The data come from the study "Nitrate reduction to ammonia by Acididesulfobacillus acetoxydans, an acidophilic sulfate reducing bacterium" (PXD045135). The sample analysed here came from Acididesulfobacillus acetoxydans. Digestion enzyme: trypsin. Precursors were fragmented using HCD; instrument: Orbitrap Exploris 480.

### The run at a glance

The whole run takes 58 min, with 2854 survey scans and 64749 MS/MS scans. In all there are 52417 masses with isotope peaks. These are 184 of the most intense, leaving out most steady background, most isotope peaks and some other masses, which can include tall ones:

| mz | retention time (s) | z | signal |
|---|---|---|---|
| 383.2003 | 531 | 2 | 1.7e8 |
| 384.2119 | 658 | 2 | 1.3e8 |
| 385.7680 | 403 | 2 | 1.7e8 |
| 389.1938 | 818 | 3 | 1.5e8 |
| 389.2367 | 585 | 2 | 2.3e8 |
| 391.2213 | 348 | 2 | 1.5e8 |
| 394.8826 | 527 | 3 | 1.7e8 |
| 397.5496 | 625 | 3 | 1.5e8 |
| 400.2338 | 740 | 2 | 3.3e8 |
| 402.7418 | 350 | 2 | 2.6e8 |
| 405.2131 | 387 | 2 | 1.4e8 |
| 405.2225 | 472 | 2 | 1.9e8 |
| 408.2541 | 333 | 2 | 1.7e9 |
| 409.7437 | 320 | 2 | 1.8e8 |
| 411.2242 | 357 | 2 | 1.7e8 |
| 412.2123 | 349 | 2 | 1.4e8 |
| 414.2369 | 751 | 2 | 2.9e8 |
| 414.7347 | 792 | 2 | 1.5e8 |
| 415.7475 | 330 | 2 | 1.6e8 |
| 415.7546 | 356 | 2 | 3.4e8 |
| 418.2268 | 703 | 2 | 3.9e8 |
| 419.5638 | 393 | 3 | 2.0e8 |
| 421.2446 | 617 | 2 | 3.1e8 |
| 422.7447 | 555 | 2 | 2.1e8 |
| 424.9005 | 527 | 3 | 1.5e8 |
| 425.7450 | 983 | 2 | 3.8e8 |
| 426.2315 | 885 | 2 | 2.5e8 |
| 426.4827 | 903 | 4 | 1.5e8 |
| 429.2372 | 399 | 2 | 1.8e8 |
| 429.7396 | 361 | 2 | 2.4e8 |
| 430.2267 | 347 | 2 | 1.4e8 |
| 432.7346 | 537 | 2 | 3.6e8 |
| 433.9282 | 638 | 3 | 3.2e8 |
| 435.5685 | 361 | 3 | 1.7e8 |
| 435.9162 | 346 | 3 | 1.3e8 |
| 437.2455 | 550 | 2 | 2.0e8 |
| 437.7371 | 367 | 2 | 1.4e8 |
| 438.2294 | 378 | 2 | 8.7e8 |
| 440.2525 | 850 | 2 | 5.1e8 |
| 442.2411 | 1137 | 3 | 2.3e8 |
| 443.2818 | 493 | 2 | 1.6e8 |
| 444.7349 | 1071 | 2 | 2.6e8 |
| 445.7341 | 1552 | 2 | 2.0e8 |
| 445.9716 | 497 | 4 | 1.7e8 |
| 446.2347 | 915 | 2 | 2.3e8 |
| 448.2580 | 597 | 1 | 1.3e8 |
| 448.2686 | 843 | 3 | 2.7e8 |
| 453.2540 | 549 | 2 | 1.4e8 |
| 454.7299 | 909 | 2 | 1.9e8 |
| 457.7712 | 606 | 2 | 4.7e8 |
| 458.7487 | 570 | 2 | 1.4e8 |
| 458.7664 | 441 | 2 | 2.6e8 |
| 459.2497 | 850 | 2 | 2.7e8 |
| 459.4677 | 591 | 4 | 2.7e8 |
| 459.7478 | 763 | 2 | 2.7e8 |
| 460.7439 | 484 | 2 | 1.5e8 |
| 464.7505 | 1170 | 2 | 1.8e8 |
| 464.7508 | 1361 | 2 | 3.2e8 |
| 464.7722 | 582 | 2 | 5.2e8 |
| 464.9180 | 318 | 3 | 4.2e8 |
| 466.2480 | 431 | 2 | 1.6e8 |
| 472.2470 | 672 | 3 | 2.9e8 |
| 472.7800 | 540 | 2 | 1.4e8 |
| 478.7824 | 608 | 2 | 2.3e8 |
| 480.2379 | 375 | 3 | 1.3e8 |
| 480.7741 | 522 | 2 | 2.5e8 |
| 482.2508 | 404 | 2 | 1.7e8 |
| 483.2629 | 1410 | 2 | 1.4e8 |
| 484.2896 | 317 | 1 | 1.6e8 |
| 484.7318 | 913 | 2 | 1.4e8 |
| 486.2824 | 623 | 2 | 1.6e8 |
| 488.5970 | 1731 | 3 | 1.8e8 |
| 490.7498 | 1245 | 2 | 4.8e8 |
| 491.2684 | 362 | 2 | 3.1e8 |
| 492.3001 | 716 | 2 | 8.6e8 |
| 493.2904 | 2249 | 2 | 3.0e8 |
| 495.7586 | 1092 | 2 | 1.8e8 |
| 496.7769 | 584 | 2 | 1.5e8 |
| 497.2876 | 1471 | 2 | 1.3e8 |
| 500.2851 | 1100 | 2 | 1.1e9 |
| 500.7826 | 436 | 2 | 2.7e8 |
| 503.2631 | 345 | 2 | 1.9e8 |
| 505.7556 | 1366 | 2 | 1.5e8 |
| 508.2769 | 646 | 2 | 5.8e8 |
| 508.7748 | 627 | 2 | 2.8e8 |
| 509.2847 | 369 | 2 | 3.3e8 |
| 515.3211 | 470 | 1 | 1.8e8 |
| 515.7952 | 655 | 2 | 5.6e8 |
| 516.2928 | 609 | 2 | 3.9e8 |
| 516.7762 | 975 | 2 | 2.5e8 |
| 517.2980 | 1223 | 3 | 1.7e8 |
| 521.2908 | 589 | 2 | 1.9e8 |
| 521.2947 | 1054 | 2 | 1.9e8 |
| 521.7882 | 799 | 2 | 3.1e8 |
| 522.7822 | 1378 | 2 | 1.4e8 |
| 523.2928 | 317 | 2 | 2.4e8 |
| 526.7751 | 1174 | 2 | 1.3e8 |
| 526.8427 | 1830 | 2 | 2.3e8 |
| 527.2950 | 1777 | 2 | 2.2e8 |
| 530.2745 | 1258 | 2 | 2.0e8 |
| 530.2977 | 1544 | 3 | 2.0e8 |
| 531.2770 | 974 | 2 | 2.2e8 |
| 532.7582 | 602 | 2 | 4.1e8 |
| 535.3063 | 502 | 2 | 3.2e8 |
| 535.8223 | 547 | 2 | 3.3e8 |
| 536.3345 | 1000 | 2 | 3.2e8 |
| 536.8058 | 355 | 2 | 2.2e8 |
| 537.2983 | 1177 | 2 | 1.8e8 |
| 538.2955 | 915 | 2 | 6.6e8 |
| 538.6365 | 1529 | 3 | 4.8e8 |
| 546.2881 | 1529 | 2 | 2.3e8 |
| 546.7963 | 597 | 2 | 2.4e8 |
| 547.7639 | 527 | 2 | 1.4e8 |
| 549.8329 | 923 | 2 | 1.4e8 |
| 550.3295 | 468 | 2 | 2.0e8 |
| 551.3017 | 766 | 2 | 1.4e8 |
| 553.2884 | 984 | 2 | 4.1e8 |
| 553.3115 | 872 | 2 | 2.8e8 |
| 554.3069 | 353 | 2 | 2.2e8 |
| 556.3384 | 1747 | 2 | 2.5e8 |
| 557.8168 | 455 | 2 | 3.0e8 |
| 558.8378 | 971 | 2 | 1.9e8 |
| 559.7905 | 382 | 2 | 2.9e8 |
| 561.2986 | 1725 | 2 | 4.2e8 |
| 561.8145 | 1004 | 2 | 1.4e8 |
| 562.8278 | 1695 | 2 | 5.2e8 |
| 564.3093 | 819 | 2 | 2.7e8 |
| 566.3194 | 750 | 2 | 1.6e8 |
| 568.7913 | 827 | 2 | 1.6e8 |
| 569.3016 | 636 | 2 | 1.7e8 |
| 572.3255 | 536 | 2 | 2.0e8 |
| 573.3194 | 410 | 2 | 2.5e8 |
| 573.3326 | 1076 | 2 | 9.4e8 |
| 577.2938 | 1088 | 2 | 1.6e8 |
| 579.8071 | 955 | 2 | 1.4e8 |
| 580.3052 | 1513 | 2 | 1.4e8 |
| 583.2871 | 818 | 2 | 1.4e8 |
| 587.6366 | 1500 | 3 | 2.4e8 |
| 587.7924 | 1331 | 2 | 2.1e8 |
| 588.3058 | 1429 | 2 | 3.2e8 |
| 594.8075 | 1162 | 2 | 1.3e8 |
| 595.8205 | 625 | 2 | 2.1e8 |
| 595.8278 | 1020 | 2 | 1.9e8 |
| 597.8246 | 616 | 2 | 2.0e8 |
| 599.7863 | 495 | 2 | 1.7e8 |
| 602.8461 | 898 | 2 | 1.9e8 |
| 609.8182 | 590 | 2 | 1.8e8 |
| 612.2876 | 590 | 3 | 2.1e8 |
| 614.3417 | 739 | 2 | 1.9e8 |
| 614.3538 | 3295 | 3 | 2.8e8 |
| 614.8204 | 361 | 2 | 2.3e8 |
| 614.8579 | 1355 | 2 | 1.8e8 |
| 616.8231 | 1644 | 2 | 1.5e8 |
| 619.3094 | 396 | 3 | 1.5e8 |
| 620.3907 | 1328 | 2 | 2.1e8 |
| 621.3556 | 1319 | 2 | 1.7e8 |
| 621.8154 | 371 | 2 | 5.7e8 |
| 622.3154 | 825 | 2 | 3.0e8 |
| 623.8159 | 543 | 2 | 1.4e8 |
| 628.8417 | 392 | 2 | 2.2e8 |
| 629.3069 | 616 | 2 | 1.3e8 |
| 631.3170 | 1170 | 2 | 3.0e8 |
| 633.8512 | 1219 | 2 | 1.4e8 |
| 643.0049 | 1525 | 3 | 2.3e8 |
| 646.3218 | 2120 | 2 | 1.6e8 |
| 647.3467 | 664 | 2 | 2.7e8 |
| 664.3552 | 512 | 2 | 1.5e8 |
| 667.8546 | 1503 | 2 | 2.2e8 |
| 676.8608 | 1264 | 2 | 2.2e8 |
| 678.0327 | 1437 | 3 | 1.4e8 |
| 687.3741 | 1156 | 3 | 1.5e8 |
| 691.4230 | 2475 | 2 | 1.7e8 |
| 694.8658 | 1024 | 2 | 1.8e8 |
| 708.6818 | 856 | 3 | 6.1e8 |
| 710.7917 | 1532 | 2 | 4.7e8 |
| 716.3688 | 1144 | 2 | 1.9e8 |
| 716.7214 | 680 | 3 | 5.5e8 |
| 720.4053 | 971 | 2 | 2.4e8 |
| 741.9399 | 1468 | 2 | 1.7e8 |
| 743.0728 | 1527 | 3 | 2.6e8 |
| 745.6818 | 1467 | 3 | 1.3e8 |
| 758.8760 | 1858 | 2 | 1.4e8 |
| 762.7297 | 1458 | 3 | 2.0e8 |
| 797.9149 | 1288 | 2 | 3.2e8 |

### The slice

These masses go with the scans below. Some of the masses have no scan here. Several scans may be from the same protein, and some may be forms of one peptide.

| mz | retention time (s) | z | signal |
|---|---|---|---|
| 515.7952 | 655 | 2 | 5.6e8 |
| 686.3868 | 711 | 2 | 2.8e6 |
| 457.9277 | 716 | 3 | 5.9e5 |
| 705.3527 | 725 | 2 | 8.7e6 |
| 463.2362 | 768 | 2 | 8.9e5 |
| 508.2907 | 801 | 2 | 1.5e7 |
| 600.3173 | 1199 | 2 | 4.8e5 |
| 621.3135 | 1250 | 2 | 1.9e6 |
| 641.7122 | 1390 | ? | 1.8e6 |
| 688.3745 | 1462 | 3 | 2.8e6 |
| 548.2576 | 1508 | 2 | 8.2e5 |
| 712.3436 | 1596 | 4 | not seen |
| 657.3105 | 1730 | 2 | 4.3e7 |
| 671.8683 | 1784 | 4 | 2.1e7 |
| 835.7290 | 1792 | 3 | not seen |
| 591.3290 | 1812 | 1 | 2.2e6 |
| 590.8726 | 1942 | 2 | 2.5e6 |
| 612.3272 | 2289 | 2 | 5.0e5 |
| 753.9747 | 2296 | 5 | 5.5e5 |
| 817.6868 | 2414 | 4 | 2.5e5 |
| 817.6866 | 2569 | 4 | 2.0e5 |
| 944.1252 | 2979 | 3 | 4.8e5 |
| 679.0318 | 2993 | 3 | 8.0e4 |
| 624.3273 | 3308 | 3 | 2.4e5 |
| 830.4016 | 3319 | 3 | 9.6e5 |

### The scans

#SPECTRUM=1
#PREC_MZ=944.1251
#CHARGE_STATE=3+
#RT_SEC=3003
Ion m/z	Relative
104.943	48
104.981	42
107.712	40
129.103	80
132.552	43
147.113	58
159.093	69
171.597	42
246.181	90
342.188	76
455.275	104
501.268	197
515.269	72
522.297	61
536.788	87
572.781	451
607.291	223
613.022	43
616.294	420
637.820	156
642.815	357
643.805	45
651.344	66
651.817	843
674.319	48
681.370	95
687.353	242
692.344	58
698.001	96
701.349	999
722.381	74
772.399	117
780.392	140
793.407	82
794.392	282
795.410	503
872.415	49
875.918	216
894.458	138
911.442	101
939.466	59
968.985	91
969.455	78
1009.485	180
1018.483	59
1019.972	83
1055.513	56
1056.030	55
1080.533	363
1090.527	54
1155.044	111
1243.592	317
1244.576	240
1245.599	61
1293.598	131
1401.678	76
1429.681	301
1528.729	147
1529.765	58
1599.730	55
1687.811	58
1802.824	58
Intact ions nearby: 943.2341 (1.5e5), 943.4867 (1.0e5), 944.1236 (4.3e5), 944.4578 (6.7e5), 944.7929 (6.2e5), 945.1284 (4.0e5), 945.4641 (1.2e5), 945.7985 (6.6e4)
Annotation: 701.35 [b14 2+] | 651.82 [b13 2+] | 795.41 [b8] | 572.78 [b11 2+] | 616.29 [b12 2+] | 1080.53 [y10] | 642.82 [b13-H2O 2+] | 1243.59 [y11] | 1429.68 [y12] | 794.39 [b15 2+] | 607.29 [b12-H2O 2+] | 875.92 [b16 2+] | 1009.49 [y9] | 1528.73 [y13] | 894.46 [y8] | 1155.04 [b22 2+] | 455.28 [b5] | 911.44 [b17 2+] | 681.37 [b7] | 246.18 [y2] | 793.41 [y7] | 129.10 [y1-H2O] | 1401.68 [b14] | 342.19 [b4] | 722.38 [y6] | 515.27 [b10 2+] | 159.09 [immonium W] | 651.34 [y5] | 522.30 [y4] | 1018.48 [y18 2+] | 147.11 [y1] | 692.34 [b14-H2O 2+] | 1090.53 [b21 2+] | 171.60 [b4 2+]
Peptide call: AGGRIPENPHDSAVWYADTAAEFEVK (prob. 99%)
Protein: Hydroxylamine reductase (hcp, A0A8S0W699)

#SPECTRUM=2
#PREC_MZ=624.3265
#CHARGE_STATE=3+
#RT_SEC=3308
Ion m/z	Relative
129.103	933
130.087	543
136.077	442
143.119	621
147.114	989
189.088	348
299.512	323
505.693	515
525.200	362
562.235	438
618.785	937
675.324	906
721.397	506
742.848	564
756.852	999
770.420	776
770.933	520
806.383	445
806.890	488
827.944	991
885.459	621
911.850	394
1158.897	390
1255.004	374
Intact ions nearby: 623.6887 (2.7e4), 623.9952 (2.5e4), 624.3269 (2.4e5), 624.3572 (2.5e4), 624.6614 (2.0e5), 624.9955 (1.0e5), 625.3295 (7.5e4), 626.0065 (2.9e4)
Annotation: 827.94 [y14 2+] | 147.11 [y1] | 129.10 [y1-H2O] | 770.42 [y13 2+] | 885.46 [y15 2+] | 130.09 [y1-NH3] | 136.08 [immonium Y] | 189.09 [a2]
Peptide call: TDDVANLQDLLIYVLK, carrying a potassium ion in place of a proton (+37.956 Da) at an undetermined site (prob. 35%) or none of these (prob. 65%)
Protein: Hydroxylamine reductase (hcp, A0A8S0W699), if the peptide is right

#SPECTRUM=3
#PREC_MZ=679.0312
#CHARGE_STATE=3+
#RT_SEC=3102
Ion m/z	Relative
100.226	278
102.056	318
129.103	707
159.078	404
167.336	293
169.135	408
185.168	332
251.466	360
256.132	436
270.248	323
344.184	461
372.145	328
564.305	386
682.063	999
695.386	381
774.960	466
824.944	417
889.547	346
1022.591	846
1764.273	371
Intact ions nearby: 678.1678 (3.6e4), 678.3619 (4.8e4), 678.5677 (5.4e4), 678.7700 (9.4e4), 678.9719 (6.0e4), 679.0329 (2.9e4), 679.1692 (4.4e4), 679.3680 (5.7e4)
Annotation: none
Peptide call: no peptide assigned

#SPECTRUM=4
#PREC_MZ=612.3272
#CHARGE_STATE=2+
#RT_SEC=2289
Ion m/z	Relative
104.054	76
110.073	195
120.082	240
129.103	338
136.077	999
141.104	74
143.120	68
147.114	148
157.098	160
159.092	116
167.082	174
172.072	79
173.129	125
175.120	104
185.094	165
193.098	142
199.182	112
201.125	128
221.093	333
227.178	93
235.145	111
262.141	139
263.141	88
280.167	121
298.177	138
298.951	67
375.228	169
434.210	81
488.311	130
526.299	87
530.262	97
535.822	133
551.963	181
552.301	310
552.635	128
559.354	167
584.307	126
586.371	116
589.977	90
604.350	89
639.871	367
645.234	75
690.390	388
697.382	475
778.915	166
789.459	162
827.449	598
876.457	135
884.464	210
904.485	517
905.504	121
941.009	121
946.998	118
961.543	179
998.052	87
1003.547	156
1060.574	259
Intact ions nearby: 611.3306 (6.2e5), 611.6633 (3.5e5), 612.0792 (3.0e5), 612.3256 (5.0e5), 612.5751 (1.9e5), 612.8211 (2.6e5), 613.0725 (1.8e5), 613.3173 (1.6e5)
Annotation: 136.08 [immonium Y] | 904.49 [y8] | 690.39 [y6] | 129.10 [y1-H2O] | 221.09 [b2] | 1060.57 [y10] | 375.23 [y3] | 559.35 [y5] | 789.46 [y7] | 1003.55 [y9] | 147.11 [y1] | 193.10 [a2] | 262.14 [y2] | 488.31 [y4] | 104.05 [immonium M]
Peptide call: YGVDVMALLDK (prob. 99%)
Protein: Hydroxylamine reductase (hcp, A0A8S0W699)

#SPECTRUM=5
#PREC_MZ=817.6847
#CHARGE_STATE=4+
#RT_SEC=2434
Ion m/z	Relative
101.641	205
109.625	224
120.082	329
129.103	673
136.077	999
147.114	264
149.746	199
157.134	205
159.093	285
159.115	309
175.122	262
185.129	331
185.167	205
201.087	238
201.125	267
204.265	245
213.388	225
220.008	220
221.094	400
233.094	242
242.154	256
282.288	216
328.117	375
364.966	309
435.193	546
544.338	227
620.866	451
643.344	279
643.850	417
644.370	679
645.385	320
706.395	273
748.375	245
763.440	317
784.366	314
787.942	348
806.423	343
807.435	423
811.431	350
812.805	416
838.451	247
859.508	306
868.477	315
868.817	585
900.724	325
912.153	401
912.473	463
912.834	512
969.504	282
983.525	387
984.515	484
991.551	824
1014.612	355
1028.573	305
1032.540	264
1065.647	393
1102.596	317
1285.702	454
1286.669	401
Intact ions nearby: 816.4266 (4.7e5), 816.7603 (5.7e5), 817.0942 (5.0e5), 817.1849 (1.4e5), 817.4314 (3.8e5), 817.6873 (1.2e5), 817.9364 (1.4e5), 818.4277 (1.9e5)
Annotation: 136.08 [immonium Y] | 868.82 [y24 3+ isotope] | 435.19 [b4] | 620.87 [y11 2+] | 912.15 [y25 3+] | 221.09 [b2] | 983.53 [y27 3+] | 1014.61 [y9] | 787.94 [y14 2+] | 868.48 [y24 3+] | 706.40 [y13 2+] | 175.12 [y1] | 838.45 [y15 2+]
Peptide call: YGVDVMALLDKANTTTYGNPELTKVEIGVR (prob. 90%)
Protein: Hydroxylamine reductase (hcp, A0A8S0W699)

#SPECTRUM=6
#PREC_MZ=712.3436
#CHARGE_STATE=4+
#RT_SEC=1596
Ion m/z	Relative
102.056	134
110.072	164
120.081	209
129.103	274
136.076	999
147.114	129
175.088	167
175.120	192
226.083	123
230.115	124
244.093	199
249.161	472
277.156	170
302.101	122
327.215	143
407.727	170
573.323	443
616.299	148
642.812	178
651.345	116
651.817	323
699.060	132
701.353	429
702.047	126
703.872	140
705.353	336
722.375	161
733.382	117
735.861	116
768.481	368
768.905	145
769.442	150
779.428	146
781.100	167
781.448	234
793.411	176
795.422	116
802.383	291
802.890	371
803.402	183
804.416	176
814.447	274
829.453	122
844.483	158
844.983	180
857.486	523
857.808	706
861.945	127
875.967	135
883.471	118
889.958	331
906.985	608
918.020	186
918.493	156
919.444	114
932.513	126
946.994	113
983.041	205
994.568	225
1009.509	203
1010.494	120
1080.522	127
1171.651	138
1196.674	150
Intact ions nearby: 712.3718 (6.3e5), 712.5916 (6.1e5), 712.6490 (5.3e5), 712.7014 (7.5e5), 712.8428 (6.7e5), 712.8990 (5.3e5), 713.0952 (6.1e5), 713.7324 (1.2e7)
Annotation: 136.08 [immonium Y] | 701.35 [b14 2+] | 802.89 [b15 2+ isotope] | 705.35 [y6-NH3] | 651.82 [b13 2+] | 802.38 [b15 2+] | 129.10 [y1-H2O] | 120.08 [immonium F] | 1009.51 [y9] | 642.81 [b13-H2O 2+] | 793.41 [y7] | 110.07 [immonium H] | 722.38 [y6] | 616.30 [b12 2+] | 327.22 [int GRI] | 102.06 [immonium E] | 147.11 [y1] | 1080.52 [y10] | 651.35 [y5] | 795.42 [b8] | 919.44 [b17 2+]
Peptide call: AGGRIPENPHDSAVW[Oxidation]YADTAAEFEVK (prob. 40%) or none of these (prob. 60%)
Protein: Hydroxylamine reductase (hcp, A0A8S0W699), if the peptide is right

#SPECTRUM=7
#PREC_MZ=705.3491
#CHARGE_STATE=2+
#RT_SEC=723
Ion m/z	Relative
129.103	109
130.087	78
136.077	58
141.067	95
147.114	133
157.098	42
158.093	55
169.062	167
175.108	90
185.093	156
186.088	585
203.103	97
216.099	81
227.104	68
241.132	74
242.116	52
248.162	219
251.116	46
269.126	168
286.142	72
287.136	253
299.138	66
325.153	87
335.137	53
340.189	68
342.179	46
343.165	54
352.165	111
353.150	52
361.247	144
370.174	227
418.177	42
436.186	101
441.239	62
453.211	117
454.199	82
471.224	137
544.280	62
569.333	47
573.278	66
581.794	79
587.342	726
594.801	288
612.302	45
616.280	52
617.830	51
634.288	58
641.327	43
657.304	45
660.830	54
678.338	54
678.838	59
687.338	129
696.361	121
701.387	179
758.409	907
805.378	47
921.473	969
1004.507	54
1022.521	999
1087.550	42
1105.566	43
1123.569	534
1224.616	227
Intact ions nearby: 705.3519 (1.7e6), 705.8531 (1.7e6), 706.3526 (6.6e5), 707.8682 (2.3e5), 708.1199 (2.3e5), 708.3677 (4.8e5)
Annotation: 1022.52 [y9] | 921.47 [y8] | 758.41 [y7] | 587.34 [y5] | 186.09 [b2] | 1123.57 [y10] | 287.14 [b3] | 1224.62 [y11] | 370.17 [b4-H2O] | 248.16 [y2] | 701.39 [y6] | 269.13 [b3-H2O] | 169.06 [b2-NH3] | 185.09 [int TT-H2O] | 361.25 [y3] | 471.22 [b5-H2O] | 147.11 [y1] | 129.10 [y1-H2O] | 436.19 [int TYGN] | 203.10 [int TT] | 175.11 [int TT-CO] | 216.10 [int NT] | 130.09 [y1-NH3] | 340.19 [int PEL] | 227.10 [int PE] | 441.24 [int PELT] | 634.29 [b6-H2O] | 136.08 [immonium Y] | 158.09 [a2] | 1004.51 [y9-H2O] | 660.83 [y12-H2O 2+] | 335.14 [int YGN] | 569.33 [y5-H2O] | 1105.57 [y10-H2O]
Peptide call: ANTTTYGNPELTK (prob. 90%)
Protein: Hydroxylamine reductase (hcp, A0A8S0W699)

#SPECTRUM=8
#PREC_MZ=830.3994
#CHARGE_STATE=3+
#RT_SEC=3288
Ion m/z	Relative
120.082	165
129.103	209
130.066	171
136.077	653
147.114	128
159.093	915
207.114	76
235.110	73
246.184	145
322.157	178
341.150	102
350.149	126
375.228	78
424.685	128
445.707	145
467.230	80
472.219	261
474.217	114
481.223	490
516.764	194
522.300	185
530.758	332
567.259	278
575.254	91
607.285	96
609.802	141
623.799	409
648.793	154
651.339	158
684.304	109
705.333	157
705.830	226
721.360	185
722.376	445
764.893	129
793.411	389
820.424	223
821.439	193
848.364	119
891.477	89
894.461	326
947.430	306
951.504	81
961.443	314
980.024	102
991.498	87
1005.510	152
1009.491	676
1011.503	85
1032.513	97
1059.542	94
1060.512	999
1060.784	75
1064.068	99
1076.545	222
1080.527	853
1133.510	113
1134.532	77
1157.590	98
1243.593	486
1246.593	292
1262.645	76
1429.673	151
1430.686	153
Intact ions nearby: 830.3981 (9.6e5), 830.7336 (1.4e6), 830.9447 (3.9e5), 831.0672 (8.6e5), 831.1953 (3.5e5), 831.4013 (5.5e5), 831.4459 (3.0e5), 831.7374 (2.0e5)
Relative to scan 1, this peptide measures about 341.18 Da lighter. The peaks in common include scan 1's y5, y6, y7, y8, y9, y10, y11 and y12. Moved by the same mass, divided by the ion's charge: scan 1's b12 2+ to 445.71 (b8 2+ here), b13 2+ to 481.22 (b9 2+ here), b14 to 1060.51 (b10 here), b14 2+ to 530.76 (b10 2+ here), b15 2+ to 623.80 (b11 2+ here).
Annotation: 1060.51 [b10] | 159.09 [immonium W] | 1080.53 [y10] | 1009.49 [y9] | 136.08 [immonium Y] | 481.22 [b9 2+] | 1243.59 [y11] | 722.38 [y6] | 623.80 [b11 2+] | 793.41 [y7] | 530.76 [b10 2+] | 894.46 [y8] | 961.44 [b9] | 1246.59 [b11] | 472.22 [b9-H2O 2+] | 705.83 [b12 2+ isotope] | 129.10 [y1-H2O] | 522.30 [y4] | 120.08 [immonium F] | 651.34 [y5] | 705.33 [b12 2+] | 1430.69 [y12 isotope] | 1429.67 [y12] | 445.71 [b8 2+] | 246.18 [y2] | 147.11 [y1] | 350.15 [int PHD] | 341.15 [int PEN] | 1032.51 [a10] | 607.29 [int PHDSAV] | 375.23 [y3] | 207.11 [int YA-CO] | 235.11 [int YA]
Peptide call: IPENPHDSAVWYADTAAEFEVK (prob. 99%)
Protein: Hydroxylamine reductase (hcp, A0A8S0W699)
Likely co-fragmented peptide: EMVKGDLAEALKGADIFIGVSVANAVTQDMVK [z=4] - 721.36 [y6] | 820.42 [y7] | 1005.51 [y9] | 1076.55 [y10] | 1157.59 [b11] | 1262.65 [y12]

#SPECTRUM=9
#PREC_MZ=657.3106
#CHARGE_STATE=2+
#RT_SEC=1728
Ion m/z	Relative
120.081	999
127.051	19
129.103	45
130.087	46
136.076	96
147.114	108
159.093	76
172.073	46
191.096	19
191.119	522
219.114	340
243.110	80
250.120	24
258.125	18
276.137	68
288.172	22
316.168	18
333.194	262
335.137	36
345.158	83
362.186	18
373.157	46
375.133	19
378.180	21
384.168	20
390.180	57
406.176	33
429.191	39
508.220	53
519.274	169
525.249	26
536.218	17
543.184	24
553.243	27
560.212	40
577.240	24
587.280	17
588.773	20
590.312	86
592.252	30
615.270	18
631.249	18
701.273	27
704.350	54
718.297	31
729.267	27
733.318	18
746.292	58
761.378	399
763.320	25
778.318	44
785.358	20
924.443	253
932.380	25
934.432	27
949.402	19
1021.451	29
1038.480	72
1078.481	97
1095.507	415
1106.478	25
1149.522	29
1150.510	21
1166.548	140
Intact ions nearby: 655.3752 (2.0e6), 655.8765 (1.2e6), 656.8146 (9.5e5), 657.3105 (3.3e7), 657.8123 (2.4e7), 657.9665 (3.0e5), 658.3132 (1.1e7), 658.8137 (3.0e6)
Annotation: 120.08 [immonium F] | 191.12 [a2] | 1095.51 [y9] | 761.38 [y6] | 219.11 [b2] | 333.19 [y2] | 924.44 [y7] | 519.27 [y3] | 1166.55 [y10] | 147.11 [y1] | 1078.48 [y9-NH3] | 136.08 [immonium Y] | 590.31 [y4] | 243.11 [int AGN] | 159.09 [immonium W] | 1038.48 [y8] | 276.14 [b3] | 390.18 [b4] | 704.35 [y5] | 373.16 [b4-NH3] | 172.07 [int GN] | 130.09 [y1-NH3] | 129.10 [y1-H2O] | 778.32 [b8-NH3] | 429.19 [int GNAW] | 335.14 [int GNY] | 406.18 [int AGNY] | 592.25 [b6-H2O] | 1149.52 [y10-NH3] | 1021.45 [y8-NH3] | 553.24 [b5] | 525.25 [a5] | 362.19 [a4] | 258.13 [b3-H2O] | 316.17 [y2-NH3] | 536.22 [b5-NH3]
Peptide call: FAGNYGNAWWK (prob. 99%)
Protein: Hydroxylamine reductase (hcp, A0A8S0W699)

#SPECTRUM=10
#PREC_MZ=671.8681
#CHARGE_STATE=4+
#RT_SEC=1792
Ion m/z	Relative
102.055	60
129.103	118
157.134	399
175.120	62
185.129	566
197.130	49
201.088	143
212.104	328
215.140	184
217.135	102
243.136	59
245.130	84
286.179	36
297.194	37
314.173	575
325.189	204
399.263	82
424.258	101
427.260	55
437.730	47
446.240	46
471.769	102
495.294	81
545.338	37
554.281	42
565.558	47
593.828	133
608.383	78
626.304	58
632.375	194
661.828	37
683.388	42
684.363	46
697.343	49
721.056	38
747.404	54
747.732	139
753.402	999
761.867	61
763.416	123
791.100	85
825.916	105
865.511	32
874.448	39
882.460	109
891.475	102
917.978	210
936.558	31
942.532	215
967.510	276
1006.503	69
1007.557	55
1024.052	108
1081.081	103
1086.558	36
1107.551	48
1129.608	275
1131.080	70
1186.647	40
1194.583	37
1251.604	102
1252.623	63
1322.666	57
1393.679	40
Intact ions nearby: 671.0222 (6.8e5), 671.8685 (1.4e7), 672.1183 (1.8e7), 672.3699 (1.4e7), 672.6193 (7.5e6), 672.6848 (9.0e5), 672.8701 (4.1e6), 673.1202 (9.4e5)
Annotation: 753.40 [y21 3+] | 314.17 [b3] | 185.13 [b2] | 157.13 [a2] | 212.10 [int PN] | 967.51 [y18 2+] | 1129.61 [y21 2+] | 917.98 [y17 2+] | 325.19 [int IPN] | 632.38 [y5] | 215.14 [int EI-CO] | 201.09 [int AE] | 763.42 [y6] | 882.46 [y16 2+] | 1024.05 [y19 2+] | 825.92 [y15 2+] | 1081.08 [y20 2+] | 891.48 [y7] | 1251.60 [y11] | 424.26 [int PNIV] | 791.10 [y22 3+] | 399.26 [a4] | 495.29 [int PNIVA] | 608.38 [int PNIVAL] | 1006.50 [y8] | 175.12 [y1] | 761.87 [y14 2+] | 102.06 [immonium E] | 243.14 [int EI] | 626.30 [y11 2+] | 427.26 [b4] | 697.34 [y13 2+] | 1107.55 [y9] | 437.73 [y7-NH3 2+] | 446.24 [y7 2+] | 554.28 [y9 2+] | 1393.68 [y13] | 874.45 [y7-NH3] | 721.06 [y20 3+] | 1194.58 [y10] | 545.34 [y4] | 661.83 [y12 2+] | 286.18 [a3]
Peptide call: LAEIPNIVALKEAAGSTDQMSELKR (prob. 99%)
Protein: 4-hydroxy-tetrahydrodipicolinate synthase (dapA, A0A8S0X6H2)

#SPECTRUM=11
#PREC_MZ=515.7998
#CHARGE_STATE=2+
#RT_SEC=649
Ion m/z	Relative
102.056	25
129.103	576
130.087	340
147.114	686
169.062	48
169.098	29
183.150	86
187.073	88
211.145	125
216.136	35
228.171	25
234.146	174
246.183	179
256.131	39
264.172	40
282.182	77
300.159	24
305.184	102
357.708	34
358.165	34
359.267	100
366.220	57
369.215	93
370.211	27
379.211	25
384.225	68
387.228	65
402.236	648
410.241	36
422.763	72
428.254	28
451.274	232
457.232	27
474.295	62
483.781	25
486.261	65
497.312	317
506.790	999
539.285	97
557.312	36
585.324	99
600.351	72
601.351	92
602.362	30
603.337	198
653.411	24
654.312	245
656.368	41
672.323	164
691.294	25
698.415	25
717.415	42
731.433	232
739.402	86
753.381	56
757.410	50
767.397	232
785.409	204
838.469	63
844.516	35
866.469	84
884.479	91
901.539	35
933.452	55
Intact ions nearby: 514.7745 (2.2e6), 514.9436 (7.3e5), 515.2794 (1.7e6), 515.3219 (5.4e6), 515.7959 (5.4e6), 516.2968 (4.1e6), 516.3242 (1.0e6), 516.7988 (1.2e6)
Annotation: 506.79 [precursor-H2O 2+] | 147.11 [y1] | 129.10 [y1-H2O] | 130.09 [y1-NH3] | 654.31 [b6-H2O] | 451.27 [y8 2+] | 731.43 [y6] | 767.40 [b7-H2O] | 785.41 [b7] | 603.34 [y5] | 246.18 [y2] | 672.32 [b6] | 359.27 [y3] | 585.32 [y5-H2O] | 539.29 [b5-H2O] | 884.48 [b8] | 187.07 [b2] | 866.47 [b8-H2O] | 422.76 [y7 2+] | 486.26 [int LKED] | 474.30 [y4] | 366.22 [y6 2+] | 757.41 [a7] | 169.06 [b2-H2O] | 410.24 [b4-H2O] | 844.52 [y7] | 901.54 [y8] | 358.17 [int EDI] | 357.71 [y6-NH3 2+] | 428.25 [b4] | 457.23 [int EDIV] | 102.06 [a1] | 228.17 [y2-H2O] | 300.16 [b3]
Peptide call: EGLKEDIVK (prob. 90%)
Protein: Hydroxylamine reductase (hcp, A0A8S0W699)

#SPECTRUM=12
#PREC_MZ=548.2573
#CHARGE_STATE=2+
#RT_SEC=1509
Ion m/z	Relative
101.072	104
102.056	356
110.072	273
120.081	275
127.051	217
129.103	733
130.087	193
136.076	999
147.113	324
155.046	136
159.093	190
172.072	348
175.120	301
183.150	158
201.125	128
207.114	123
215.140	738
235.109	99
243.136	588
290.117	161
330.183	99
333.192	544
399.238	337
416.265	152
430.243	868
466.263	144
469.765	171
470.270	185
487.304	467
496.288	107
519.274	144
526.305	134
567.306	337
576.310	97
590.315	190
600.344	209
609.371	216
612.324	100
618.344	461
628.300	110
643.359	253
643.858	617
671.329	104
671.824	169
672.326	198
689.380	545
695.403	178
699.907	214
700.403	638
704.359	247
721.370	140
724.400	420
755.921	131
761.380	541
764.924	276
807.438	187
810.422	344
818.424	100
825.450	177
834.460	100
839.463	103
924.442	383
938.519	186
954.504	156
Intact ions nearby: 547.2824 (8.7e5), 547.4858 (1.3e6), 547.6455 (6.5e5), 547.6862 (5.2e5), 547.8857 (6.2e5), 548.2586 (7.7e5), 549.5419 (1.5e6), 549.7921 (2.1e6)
Against scan 9, the neutral mass is about 218.11 Da lighter. Shared peaks include that scan's y1, y2, y3, y4, y5, y6 and y7. Shifted by that mass: scan 9's b4 to 172.07 (b2 here).
Annotation: 136.08 [immonium Y] | 129.10 [y1-H2O] | 333.19 [y2] | 761.38 [y6] | 924.44 [y7] | 172.07 [b2] | 147.11 [y1] | 704.36 [y5] | 130.09 [y1-NH3] | 159.09 [immonium W] | 590.32 [y4] | 519.27 [y3] | 155.05 [b2-NH3]
Peptide call: GNYGNAWWK (prob. 99%)
Protein: Hydroxylamine reductase (hcp, A0A8S0W699)

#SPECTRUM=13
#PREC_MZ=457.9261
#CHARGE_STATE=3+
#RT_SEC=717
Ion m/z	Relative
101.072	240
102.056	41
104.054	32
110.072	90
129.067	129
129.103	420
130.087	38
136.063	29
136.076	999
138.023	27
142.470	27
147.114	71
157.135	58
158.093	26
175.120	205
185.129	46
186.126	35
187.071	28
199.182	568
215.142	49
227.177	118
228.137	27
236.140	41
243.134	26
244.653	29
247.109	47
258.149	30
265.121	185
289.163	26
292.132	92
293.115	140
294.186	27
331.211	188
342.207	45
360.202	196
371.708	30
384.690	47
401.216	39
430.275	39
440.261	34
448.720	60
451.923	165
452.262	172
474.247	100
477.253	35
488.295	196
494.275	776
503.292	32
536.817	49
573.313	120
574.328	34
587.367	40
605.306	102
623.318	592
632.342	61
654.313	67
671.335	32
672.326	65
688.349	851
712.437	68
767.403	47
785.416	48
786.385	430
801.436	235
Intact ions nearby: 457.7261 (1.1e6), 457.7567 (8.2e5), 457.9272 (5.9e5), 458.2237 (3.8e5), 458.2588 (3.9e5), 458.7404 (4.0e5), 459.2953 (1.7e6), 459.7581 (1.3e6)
Compared with scan 11, this peptide measures about 341.17 Da heavier. Shared peaks include scan 11's b2, b6 and b7. Moved by the same mass, divided by the ion's charge: scan 11's y1 to 488.30 (y5 here), y2 to 587.37 (y6 here), y6 2+ to 536.82 (y10 2+ here).
Annotation: 175.12 [y1] | 360.20 [y4] | 488.30 [y5] | 452.26 [precursor-H2O 3+ isotope] | 451.92 [precursor-H2O 3+] | 654.31 [b6-H2O] | 672.33 [b6] | 536.82 [y10 2+] | 785.42 [b7] | 767.40 [b7-H2O] | 384.69 [b7-NH3 2+] | 102.06 [a1] | 236.14 [y5-NH3 2+] | 587.37 [y6] | 244.65 [y5 2+] | 187.07 [b2] | 294.19 [y6 2+] | 289.16 [y3] | 158.09 [y1-NH3]
Peptide call: EGLKEDIVKAGGR (prob. 99%)
Protein: Hydroxylamine reductase (hcp, A0A8S0W699)

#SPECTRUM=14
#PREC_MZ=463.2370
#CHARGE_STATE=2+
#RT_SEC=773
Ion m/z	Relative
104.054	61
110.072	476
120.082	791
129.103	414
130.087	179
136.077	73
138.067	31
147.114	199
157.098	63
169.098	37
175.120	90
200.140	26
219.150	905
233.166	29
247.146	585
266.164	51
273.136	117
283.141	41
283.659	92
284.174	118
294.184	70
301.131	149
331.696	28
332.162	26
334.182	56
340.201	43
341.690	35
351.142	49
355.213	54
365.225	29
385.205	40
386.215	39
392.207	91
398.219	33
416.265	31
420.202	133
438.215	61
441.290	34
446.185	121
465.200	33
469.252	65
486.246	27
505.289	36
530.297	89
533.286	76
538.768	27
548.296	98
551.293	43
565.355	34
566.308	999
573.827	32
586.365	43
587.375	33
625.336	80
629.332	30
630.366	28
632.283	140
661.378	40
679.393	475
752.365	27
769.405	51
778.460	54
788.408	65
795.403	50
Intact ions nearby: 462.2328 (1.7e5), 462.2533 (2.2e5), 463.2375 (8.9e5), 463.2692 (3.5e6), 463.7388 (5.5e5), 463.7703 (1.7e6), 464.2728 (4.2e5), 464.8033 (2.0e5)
Annotation: 120.08 [immonium F] | 110.07 [immonium H] | 129.10 [y1-H2O] | 147.11 [y1] | 130.09 [y1-NH3] | 301.13 [b2] | 632.28 [b5] | 446.19 [b3-H2O] | 273.14 [a2] | 625.34 [y5] | 136.08 [immonium Y] | 294.18 [y2] | 788.41 [y6] | 365.23 [y3] | 332.16 [int YPA]
Peptide call: HYYPAFK (prob. 98%)
Protein: Hydroxylamine reductase (hcp, A0A8S0W699)

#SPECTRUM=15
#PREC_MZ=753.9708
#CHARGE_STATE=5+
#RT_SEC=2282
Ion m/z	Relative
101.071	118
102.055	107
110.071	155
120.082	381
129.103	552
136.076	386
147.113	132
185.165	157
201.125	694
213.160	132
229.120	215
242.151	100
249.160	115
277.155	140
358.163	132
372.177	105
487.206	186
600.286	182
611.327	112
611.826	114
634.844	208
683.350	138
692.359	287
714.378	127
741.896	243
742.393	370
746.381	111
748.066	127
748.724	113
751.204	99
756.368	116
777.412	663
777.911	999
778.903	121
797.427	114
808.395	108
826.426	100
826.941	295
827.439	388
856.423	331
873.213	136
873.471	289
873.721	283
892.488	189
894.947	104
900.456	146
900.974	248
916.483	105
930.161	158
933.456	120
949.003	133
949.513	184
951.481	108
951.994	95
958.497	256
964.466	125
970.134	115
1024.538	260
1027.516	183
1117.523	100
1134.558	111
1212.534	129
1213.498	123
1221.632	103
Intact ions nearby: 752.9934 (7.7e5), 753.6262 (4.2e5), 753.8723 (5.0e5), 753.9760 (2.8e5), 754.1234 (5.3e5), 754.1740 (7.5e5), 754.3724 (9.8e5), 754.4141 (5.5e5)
Annotation: 201.13 [a2] | 129.10 [y1-H2O] | 136.08 [immonium Y] | 120.08 [immonium F] | 856.42 [y23 3+] | 229.12 [b2] | 487.21 [b4] | 600.29 [b5] | 110.07 [immonium H] | 147.11 [y1] | 358.16 [b3] | 101.07 [immonium Q] | 756.37 [y19 3+] | 611.83 [y10 2+ isotope] | 611.33 [y10 2+] | 808.40 [y21 3+] | 951.48 [b8-H2O] | 102.06 [immonium E] | 372.18 [int LEE] | 916.48 [y7] | 894.95 [y15 2+] | 1221.63 [y10] | 826.43 [y14 2+]
Peptide call: DLEELLQQTEGSGVDVYTHGEMLPAHYYPAFKK (prob. 90%)
Protein: Hydroxylamine reductase (hcp, A0A8S0W699)

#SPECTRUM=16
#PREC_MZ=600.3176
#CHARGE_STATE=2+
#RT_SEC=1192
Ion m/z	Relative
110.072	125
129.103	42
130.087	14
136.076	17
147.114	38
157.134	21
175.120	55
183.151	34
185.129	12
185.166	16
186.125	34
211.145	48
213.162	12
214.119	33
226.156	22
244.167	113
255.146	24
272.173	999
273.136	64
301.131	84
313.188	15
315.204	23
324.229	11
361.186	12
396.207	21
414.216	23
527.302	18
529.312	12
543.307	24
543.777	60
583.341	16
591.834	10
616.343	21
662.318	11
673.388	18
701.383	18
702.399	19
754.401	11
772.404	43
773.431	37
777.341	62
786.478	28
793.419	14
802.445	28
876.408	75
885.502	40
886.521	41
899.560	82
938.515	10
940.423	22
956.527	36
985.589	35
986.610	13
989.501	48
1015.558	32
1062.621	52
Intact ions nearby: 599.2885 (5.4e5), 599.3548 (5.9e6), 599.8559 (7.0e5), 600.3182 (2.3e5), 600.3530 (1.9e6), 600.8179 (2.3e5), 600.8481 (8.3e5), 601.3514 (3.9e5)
Annotation: 876.41 [y8] | 777.34 [y7] | 543.78 [y10 2+] | 175.12 [y1] | 989.50 [y9] | 211.15 [b2] | 183.15 [a2] | 361.19 [y3] | 662.32 [y6] | 324.23 [b3]
Peptide call: LPLVDATEGER (prob. 90%)
Protein: 4-hydroxy-tetrahydrodipicolinate synthase (dapA, A0A8S0X6H2)
Likely co-fragmented peptide: AIGGVSVSGPSIR [z=2] - 185.13 [b2] | 529.31 [y5] | 616.34 [y6] | 802.45 [y8] | 1015.56 [y11]

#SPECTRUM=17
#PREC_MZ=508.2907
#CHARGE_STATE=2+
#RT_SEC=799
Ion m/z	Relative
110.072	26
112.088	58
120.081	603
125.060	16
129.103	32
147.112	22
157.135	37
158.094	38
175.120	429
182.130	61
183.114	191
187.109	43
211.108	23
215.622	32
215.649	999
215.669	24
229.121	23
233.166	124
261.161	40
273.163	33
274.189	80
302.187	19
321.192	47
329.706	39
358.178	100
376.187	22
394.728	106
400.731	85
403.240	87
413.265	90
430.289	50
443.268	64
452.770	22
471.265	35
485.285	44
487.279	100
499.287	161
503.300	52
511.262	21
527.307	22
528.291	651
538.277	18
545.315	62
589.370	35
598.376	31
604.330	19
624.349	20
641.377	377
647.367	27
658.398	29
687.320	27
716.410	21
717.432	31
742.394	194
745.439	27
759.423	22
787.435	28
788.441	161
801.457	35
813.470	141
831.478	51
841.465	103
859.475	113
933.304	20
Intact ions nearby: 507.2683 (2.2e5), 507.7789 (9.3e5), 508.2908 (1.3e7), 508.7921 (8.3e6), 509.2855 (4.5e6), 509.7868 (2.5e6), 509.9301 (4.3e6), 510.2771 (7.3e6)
Annotation: 528.29 [y4-NH3] | 120.08 [immonium F] | 175.12 [y1] | 641.38 [y5-NH3] | 742.39 [b6] | 183.11 [a2] | 499.29 [precursor-H2O 2+] | 788.44 [y6-NH3] | 813.47 [a7] | 233.17 [int FI-CO] | 394.73 [y6-NH3 2+] | 841.47 [b7] | 358.18 [b3] | 413.27 [y3-NH3] | 403.24 [y6 2+] | 274.19 [y2] | 443.27 [a4] | 545.32 [y4] | 112.09 [immonium R-NH3] | 430.29 [y3] | 321.19 [y5-NH3 2+] | 261.16 [int FI] | 329.71 [y5 2+] | 158.09 [y1-NH3] | 471.27 [b4] | 273.16 [y4 2+] | 658.40 [y5] | 211.11 [b2] | 229.12 [int ID] | 527.31 [y4-H2O] | 376.19 [int FID] | 452.77 [y7 2+]
Peptide call: [Gln->pyro-Glu]-QVFIDRVR (prob. 99%)
Protein: Hydroxylamine reductase (hcp, A0A8S0W699)

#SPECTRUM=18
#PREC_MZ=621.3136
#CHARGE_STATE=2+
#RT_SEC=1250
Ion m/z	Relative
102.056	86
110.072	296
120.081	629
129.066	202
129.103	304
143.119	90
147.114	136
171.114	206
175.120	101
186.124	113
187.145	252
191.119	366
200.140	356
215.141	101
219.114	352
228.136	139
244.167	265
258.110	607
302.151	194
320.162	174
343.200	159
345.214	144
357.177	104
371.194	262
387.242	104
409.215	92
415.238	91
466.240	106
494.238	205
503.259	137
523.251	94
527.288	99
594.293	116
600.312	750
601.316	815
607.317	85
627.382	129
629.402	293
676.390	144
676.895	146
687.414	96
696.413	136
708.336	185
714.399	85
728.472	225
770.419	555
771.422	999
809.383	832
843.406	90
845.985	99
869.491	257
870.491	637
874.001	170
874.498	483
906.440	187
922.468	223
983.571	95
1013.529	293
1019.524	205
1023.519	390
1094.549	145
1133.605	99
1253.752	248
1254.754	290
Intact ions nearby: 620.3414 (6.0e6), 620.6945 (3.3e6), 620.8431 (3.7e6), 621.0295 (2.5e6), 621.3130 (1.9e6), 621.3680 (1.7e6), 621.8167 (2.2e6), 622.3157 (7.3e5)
Annotation: 809.38 [y7] | 120.08 [immonium F] | 1023.52 [y9] | 191.12 [a2] | 219.11 [b2] | 129.10 [y1-H2O] | 922.47 [y8] | 302.15 [b3-H2O] | 708.34 [y6] | 320.16 [b3] | 1094.55 [y10] | 503.26 [y9-H2O 2+] | 147.11 [y1] | 594.29 [y5] | 523.25 [y4] | 409.22 [y3] | 415.24 [b4-H2O]
Peptide call: FATITNANFDK (prob. 99%)
Protein: Hydroxylamine reductase (hcp, A0A8S0W699)

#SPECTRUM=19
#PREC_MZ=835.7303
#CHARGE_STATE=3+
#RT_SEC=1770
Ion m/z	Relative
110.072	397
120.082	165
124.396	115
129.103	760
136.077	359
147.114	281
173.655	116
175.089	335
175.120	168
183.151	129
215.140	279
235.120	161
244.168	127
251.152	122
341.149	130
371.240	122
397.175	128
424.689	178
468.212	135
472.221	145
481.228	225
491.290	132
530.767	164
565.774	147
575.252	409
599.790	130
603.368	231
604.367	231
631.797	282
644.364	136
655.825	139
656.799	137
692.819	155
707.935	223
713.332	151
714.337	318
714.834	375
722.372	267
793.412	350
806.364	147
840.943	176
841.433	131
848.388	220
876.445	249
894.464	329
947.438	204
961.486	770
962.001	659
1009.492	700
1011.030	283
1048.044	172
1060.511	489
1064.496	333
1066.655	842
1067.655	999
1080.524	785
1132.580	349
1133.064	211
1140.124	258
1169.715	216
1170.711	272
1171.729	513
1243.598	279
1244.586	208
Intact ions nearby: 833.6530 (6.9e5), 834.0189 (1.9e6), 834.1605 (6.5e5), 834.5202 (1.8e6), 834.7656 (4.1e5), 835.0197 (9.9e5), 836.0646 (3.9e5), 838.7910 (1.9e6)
Annotation: 1080.52 [y10] | 129.10 [y1-H2O] | 1009.49 [y9] | 1060.51 [b10] | 110.07 [immonium H] | 714.83 [y12-NH3 2+] | 136.08 [immonium Y] | 793.41 [y7] | 894.46 [y8] | 714.34 [y12-H2O 2+] | 631.80 [b11 2+] | 147.11 [y1] | 1243.60 [y11] | 722.37 [y6] | 876.45 [y8-H2O] | 481.23 [b9 2+] | 848.39 [b15-NH3 2+] | 1244.59 [b11-H2O] | 120.08 [immonium F] | 530.77 [b10 2+] | 713.33 [b12 2+] | 806.36 [b14 2+] | 472.22 [b9-H2O 2+] | 341.15 [int PEN] | 183.15 [a2]
Peptide call: IPENPHDSAVW[Oxidation]YADTAAEFEVK (prob. 40%) or none of these (prob. 60%)
Protein: Hydroxylamine reductase (hcp, A0A8S0W699), if the peptide is right

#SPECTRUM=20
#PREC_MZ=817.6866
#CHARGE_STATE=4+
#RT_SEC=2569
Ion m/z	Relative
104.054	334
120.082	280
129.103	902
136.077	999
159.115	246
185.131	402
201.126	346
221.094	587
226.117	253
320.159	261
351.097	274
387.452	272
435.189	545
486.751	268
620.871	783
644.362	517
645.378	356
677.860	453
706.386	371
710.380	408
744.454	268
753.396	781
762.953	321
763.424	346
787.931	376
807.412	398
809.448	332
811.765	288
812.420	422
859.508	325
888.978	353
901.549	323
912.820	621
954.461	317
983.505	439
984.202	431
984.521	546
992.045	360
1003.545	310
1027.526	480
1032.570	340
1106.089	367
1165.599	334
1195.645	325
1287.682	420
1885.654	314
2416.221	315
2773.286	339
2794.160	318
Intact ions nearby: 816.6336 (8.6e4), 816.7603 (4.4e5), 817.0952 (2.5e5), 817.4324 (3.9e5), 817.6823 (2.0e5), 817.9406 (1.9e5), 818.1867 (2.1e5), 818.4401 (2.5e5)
The same precursor as scan 5, but 2 min later. Shared peaks include scan 5's b2, b4, y11 2+, y13 2+, y14 2+ and y27 3+.
Annotation: 136.08 [immonium Y] | 620.87 [y11 2+] | 221.09 [b2] | 435.19 [b4] | 983.51 [y27 3+] | 787.93 [y14 2+] | 706.39 [y13 2+] | 888.98 [y16 2+] | 104.05 [immonium M] | 901.55 [y8] | 320.16 [b3]
Peptide call: YGVDVMALLDKANTTTYGNPELTKVEIGVR (prob. 90%)
Protein: Hydroxylamine reductase (hcp, A0A8S0W699)

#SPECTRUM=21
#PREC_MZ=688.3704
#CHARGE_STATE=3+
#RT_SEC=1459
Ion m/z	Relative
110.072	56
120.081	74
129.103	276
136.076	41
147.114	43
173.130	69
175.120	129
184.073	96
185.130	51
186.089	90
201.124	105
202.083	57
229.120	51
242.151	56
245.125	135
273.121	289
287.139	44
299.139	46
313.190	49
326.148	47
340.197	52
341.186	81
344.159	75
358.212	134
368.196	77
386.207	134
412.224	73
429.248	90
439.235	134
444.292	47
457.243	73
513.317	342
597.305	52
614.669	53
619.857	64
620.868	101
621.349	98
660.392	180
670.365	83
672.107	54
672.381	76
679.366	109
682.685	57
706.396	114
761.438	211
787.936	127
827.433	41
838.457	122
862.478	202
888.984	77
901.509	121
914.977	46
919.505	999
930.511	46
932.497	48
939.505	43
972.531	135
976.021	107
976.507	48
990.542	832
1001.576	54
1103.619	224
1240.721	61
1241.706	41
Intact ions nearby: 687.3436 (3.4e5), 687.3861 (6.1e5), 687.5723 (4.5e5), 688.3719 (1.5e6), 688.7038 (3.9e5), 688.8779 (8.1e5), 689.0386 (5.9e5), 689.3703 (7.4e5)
Relative to scan 7, this peptide measures about 653.41 Da heavier. Shared peaks include that scan's b2 and b3. Moved by the same mass: that scan's y5 to 1240.72 (y11 here).
Annotation: 175.12 [y1] | 787.94 [y14 2+] | 838.46 [y15 2+] | 706.40 [y13 2+] | 620.87 [y11 2+] | 186.09 [b2] | 888.98 [y16 2+] | 1240.72 [y11] | 682.69 [precursor-NH3 3+] | 444.29 [y4] | 930.51 [y17-H2O 2+] | 287.14 [b3] | 939.51 [y17 2+] | 136.08 [immonium Y]
Peptide call: ANTTTYGNPELTKVEIGVR (prob. 90%)
Protein: Hydroxylamine reductase (hcp, A0A8S0W699)

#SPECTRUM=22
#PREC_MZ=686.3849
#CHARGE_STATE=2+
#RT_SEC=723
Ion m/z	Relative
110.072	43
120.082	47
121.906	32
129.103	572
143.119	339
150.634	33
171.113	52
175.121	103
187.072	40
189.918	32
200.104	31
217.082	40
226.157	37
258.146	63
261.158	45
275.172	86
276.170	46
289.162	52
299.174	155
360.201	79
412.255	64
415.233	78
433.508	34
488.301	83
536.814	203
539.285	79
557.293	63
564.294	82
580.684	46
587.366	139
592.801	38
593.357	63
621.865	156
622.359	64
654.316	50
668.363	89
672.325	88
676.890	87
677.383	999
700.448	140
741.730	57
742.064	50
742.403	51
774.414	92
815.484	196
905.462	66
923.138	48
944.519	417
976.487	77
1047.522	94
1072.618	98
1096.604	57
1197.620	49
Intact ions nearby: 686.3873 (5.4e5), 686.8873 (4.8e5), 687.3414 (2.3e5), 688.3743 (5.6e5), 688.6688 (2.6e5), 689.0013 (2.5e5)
The same neutral mass as scan 13, at another charge and at about the same time. Recurring here: that scan's b2, b6, y1, y3, y4, y5, y6 and y10 2+.
Annotation: 677.38 [precursor-H2O 2+] | 944.52 [y9] | 143.12 [int GL-CO] | 536.81 [y10 2+] | 815.48 [y8] | 621.87 [y12 2+] | 700.45 [y7] | 587.37 [y6] | 175.12 [y1] | 1072.62 [y10] | 672.33 [b6] | 488.30 [y5] | 360.20 [y4] | 539.29 [b5-H2O] | 258.15 [int KE] | 593.36 [y11 2+] | 557.29 [b5] | 289.16 [y3] | 171.11 [int GL] | 654.32 [b6-H2O] | 187.07 [b2]
Peptide call: EGLKEDIVKAGGR (prob. 99%)
Protein: Hydroxylamine reductase (hcp, A0A8S0W699)

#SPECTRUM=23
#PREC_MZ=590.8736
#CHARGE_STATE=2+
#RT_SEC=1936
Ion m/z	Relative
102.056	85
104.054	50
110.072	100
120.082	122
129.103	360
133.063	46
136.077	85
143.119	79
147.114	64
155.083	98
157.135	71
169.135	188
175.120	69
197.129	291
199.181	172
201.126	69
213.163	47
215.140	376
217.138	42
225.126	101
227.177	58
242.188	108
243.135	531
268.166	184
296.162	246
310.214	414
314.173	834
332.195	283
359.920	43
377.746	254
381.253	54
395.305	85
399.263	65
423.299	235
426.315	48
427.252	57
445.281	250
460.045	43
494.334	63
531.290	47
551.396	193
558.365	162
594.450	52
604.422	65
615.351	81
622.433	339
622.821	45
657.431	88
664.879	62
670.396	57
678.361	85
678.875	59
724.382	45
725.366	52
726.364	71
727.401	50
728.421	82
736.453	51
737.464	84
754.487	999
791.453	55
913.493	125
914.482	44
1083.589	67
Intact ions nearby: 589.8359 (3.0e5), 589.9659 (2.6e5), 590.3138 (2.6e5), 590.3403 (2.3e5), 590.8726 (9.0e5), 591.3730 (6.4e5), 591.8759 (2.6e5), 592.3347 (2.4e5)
Against scan 10, the neutral mass is about 1503.71 Da lighter. Recurring here: scan 10's b3 and b4. Shifted by that mass, divided by the ion's charge: scan 10's y21 2+ to 377.75 (y7 2+ here).
Annotation: 754.49 [y7] | 314.17 [b3] | 129.10 [y1-H2O] | 377.75 [y7 2+] | 296.16 [b3-H2O] | 242.19 [y2-H2O] | 657.43 [y6] | 102.06 [immonium E] | 737.46 [y7-NH3] | 157.14 [a2] | 399.26 [a4] | 147.11 [y1] | 427.25 [b4]
Peptide call: LAEIPNIVALK (prob. 85%) or none of these (prob. 15%)
Protein: 4-hydroxy-tetrahydrodipicolinate synthase (dapA, A0A8S0X6H2)

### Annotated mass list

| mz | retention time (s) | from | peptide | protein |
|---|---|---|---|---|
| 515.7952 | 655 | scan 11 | EGLKEDIVK | hcp |
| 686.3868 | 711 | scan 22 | EGLKEDIVKAGGR | hcp |
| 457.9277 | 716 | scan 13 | EGLKEDIVKAGGR | hcp |
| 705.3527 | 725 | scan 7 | ANTTTYGNPELTK | hcp |
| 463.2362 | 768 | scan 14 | HYYPAFK | hcp |
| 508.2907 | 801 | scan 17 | [Gln->pyro-Glu]-QVFIDRVR | hcp |
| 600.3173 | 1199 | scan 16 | LPLVDATEGER | dapA |
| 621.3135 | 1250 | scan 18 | FATITNANFDK | hcp |
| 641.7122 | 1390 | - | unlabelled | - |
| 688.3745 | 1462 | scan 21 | ANTTTYGNPELTKVEIGVR | hcp |
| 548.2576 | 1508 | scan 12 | GNYGNAWWK | hcp |
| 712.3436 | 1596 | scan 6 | AGGRIPENPHDSAVW[Oxidation]YADTAAEFEVK (only a guess) | hcp, if the peptide is right |
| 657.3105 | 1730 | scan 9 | FAGNYGNAWWK | hcp |
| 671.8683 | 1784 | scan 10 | LAEIPNIVALKEAAGSTDQMSELKR | dapA |
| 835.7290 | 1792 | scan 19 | IPENPHDSAVW[Oxidation]YADTAAEFEVK (only a guess) | hcp, if the peptide is right |
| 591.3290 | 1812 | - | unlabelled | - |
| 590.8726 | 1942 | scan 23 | LAEIPNIVALK | dapA |
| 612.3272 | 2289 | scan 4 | YGVDVMALLDK | hcp |
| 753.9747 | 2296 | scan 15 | DLEELLQQTEGSGVDVYTHGEMLPAHYYPAFKK | hcp |
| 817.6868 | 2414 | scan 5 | YGVDVMALLDKANTTTYGNPELTKVEIGVR | hcp |
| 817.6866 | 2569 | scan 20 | YGVDVMALLDKANTTTYGNPELTKVEIGVR | hcp |
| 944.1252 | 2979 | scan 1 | AGGRIPENPHDSAVWYADTAAEFEVK | hcp |
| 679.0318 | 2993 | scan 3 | unlabelled | - |
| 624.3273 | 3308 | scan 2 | TDDVANLQDLLIYVLK and a potassium ion in place of a proton (+37.956 Da), position not fixed by the fragments (only a guess) | hcp, if the peptide is right |
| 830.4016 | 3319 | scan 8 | IPENPHDSAVWYADTAAEFEVK | hcp |

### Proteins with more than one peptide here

- Scans 1, 4, 5, 7, 8, 9, 11, 12, 13, 14, 15, 17, 18, 20, 21 and 22: 14 peptides of Hydroxylamine reductase (hcp, A0A8S0W699). These scans cover residues 69-87, 94-128, 204-233, 247-279 and 283-293 of its 549 residues. Scans 2, 6 and 19 may belong here too.
- Scans 10, 16 and 23: 3 peptides of 4-hydroxy-tetrahydrodipicolinate synthase (dapA, A0A8S0X6H2). These scans cover residues 155-179 and 272-282 of its 295 residues.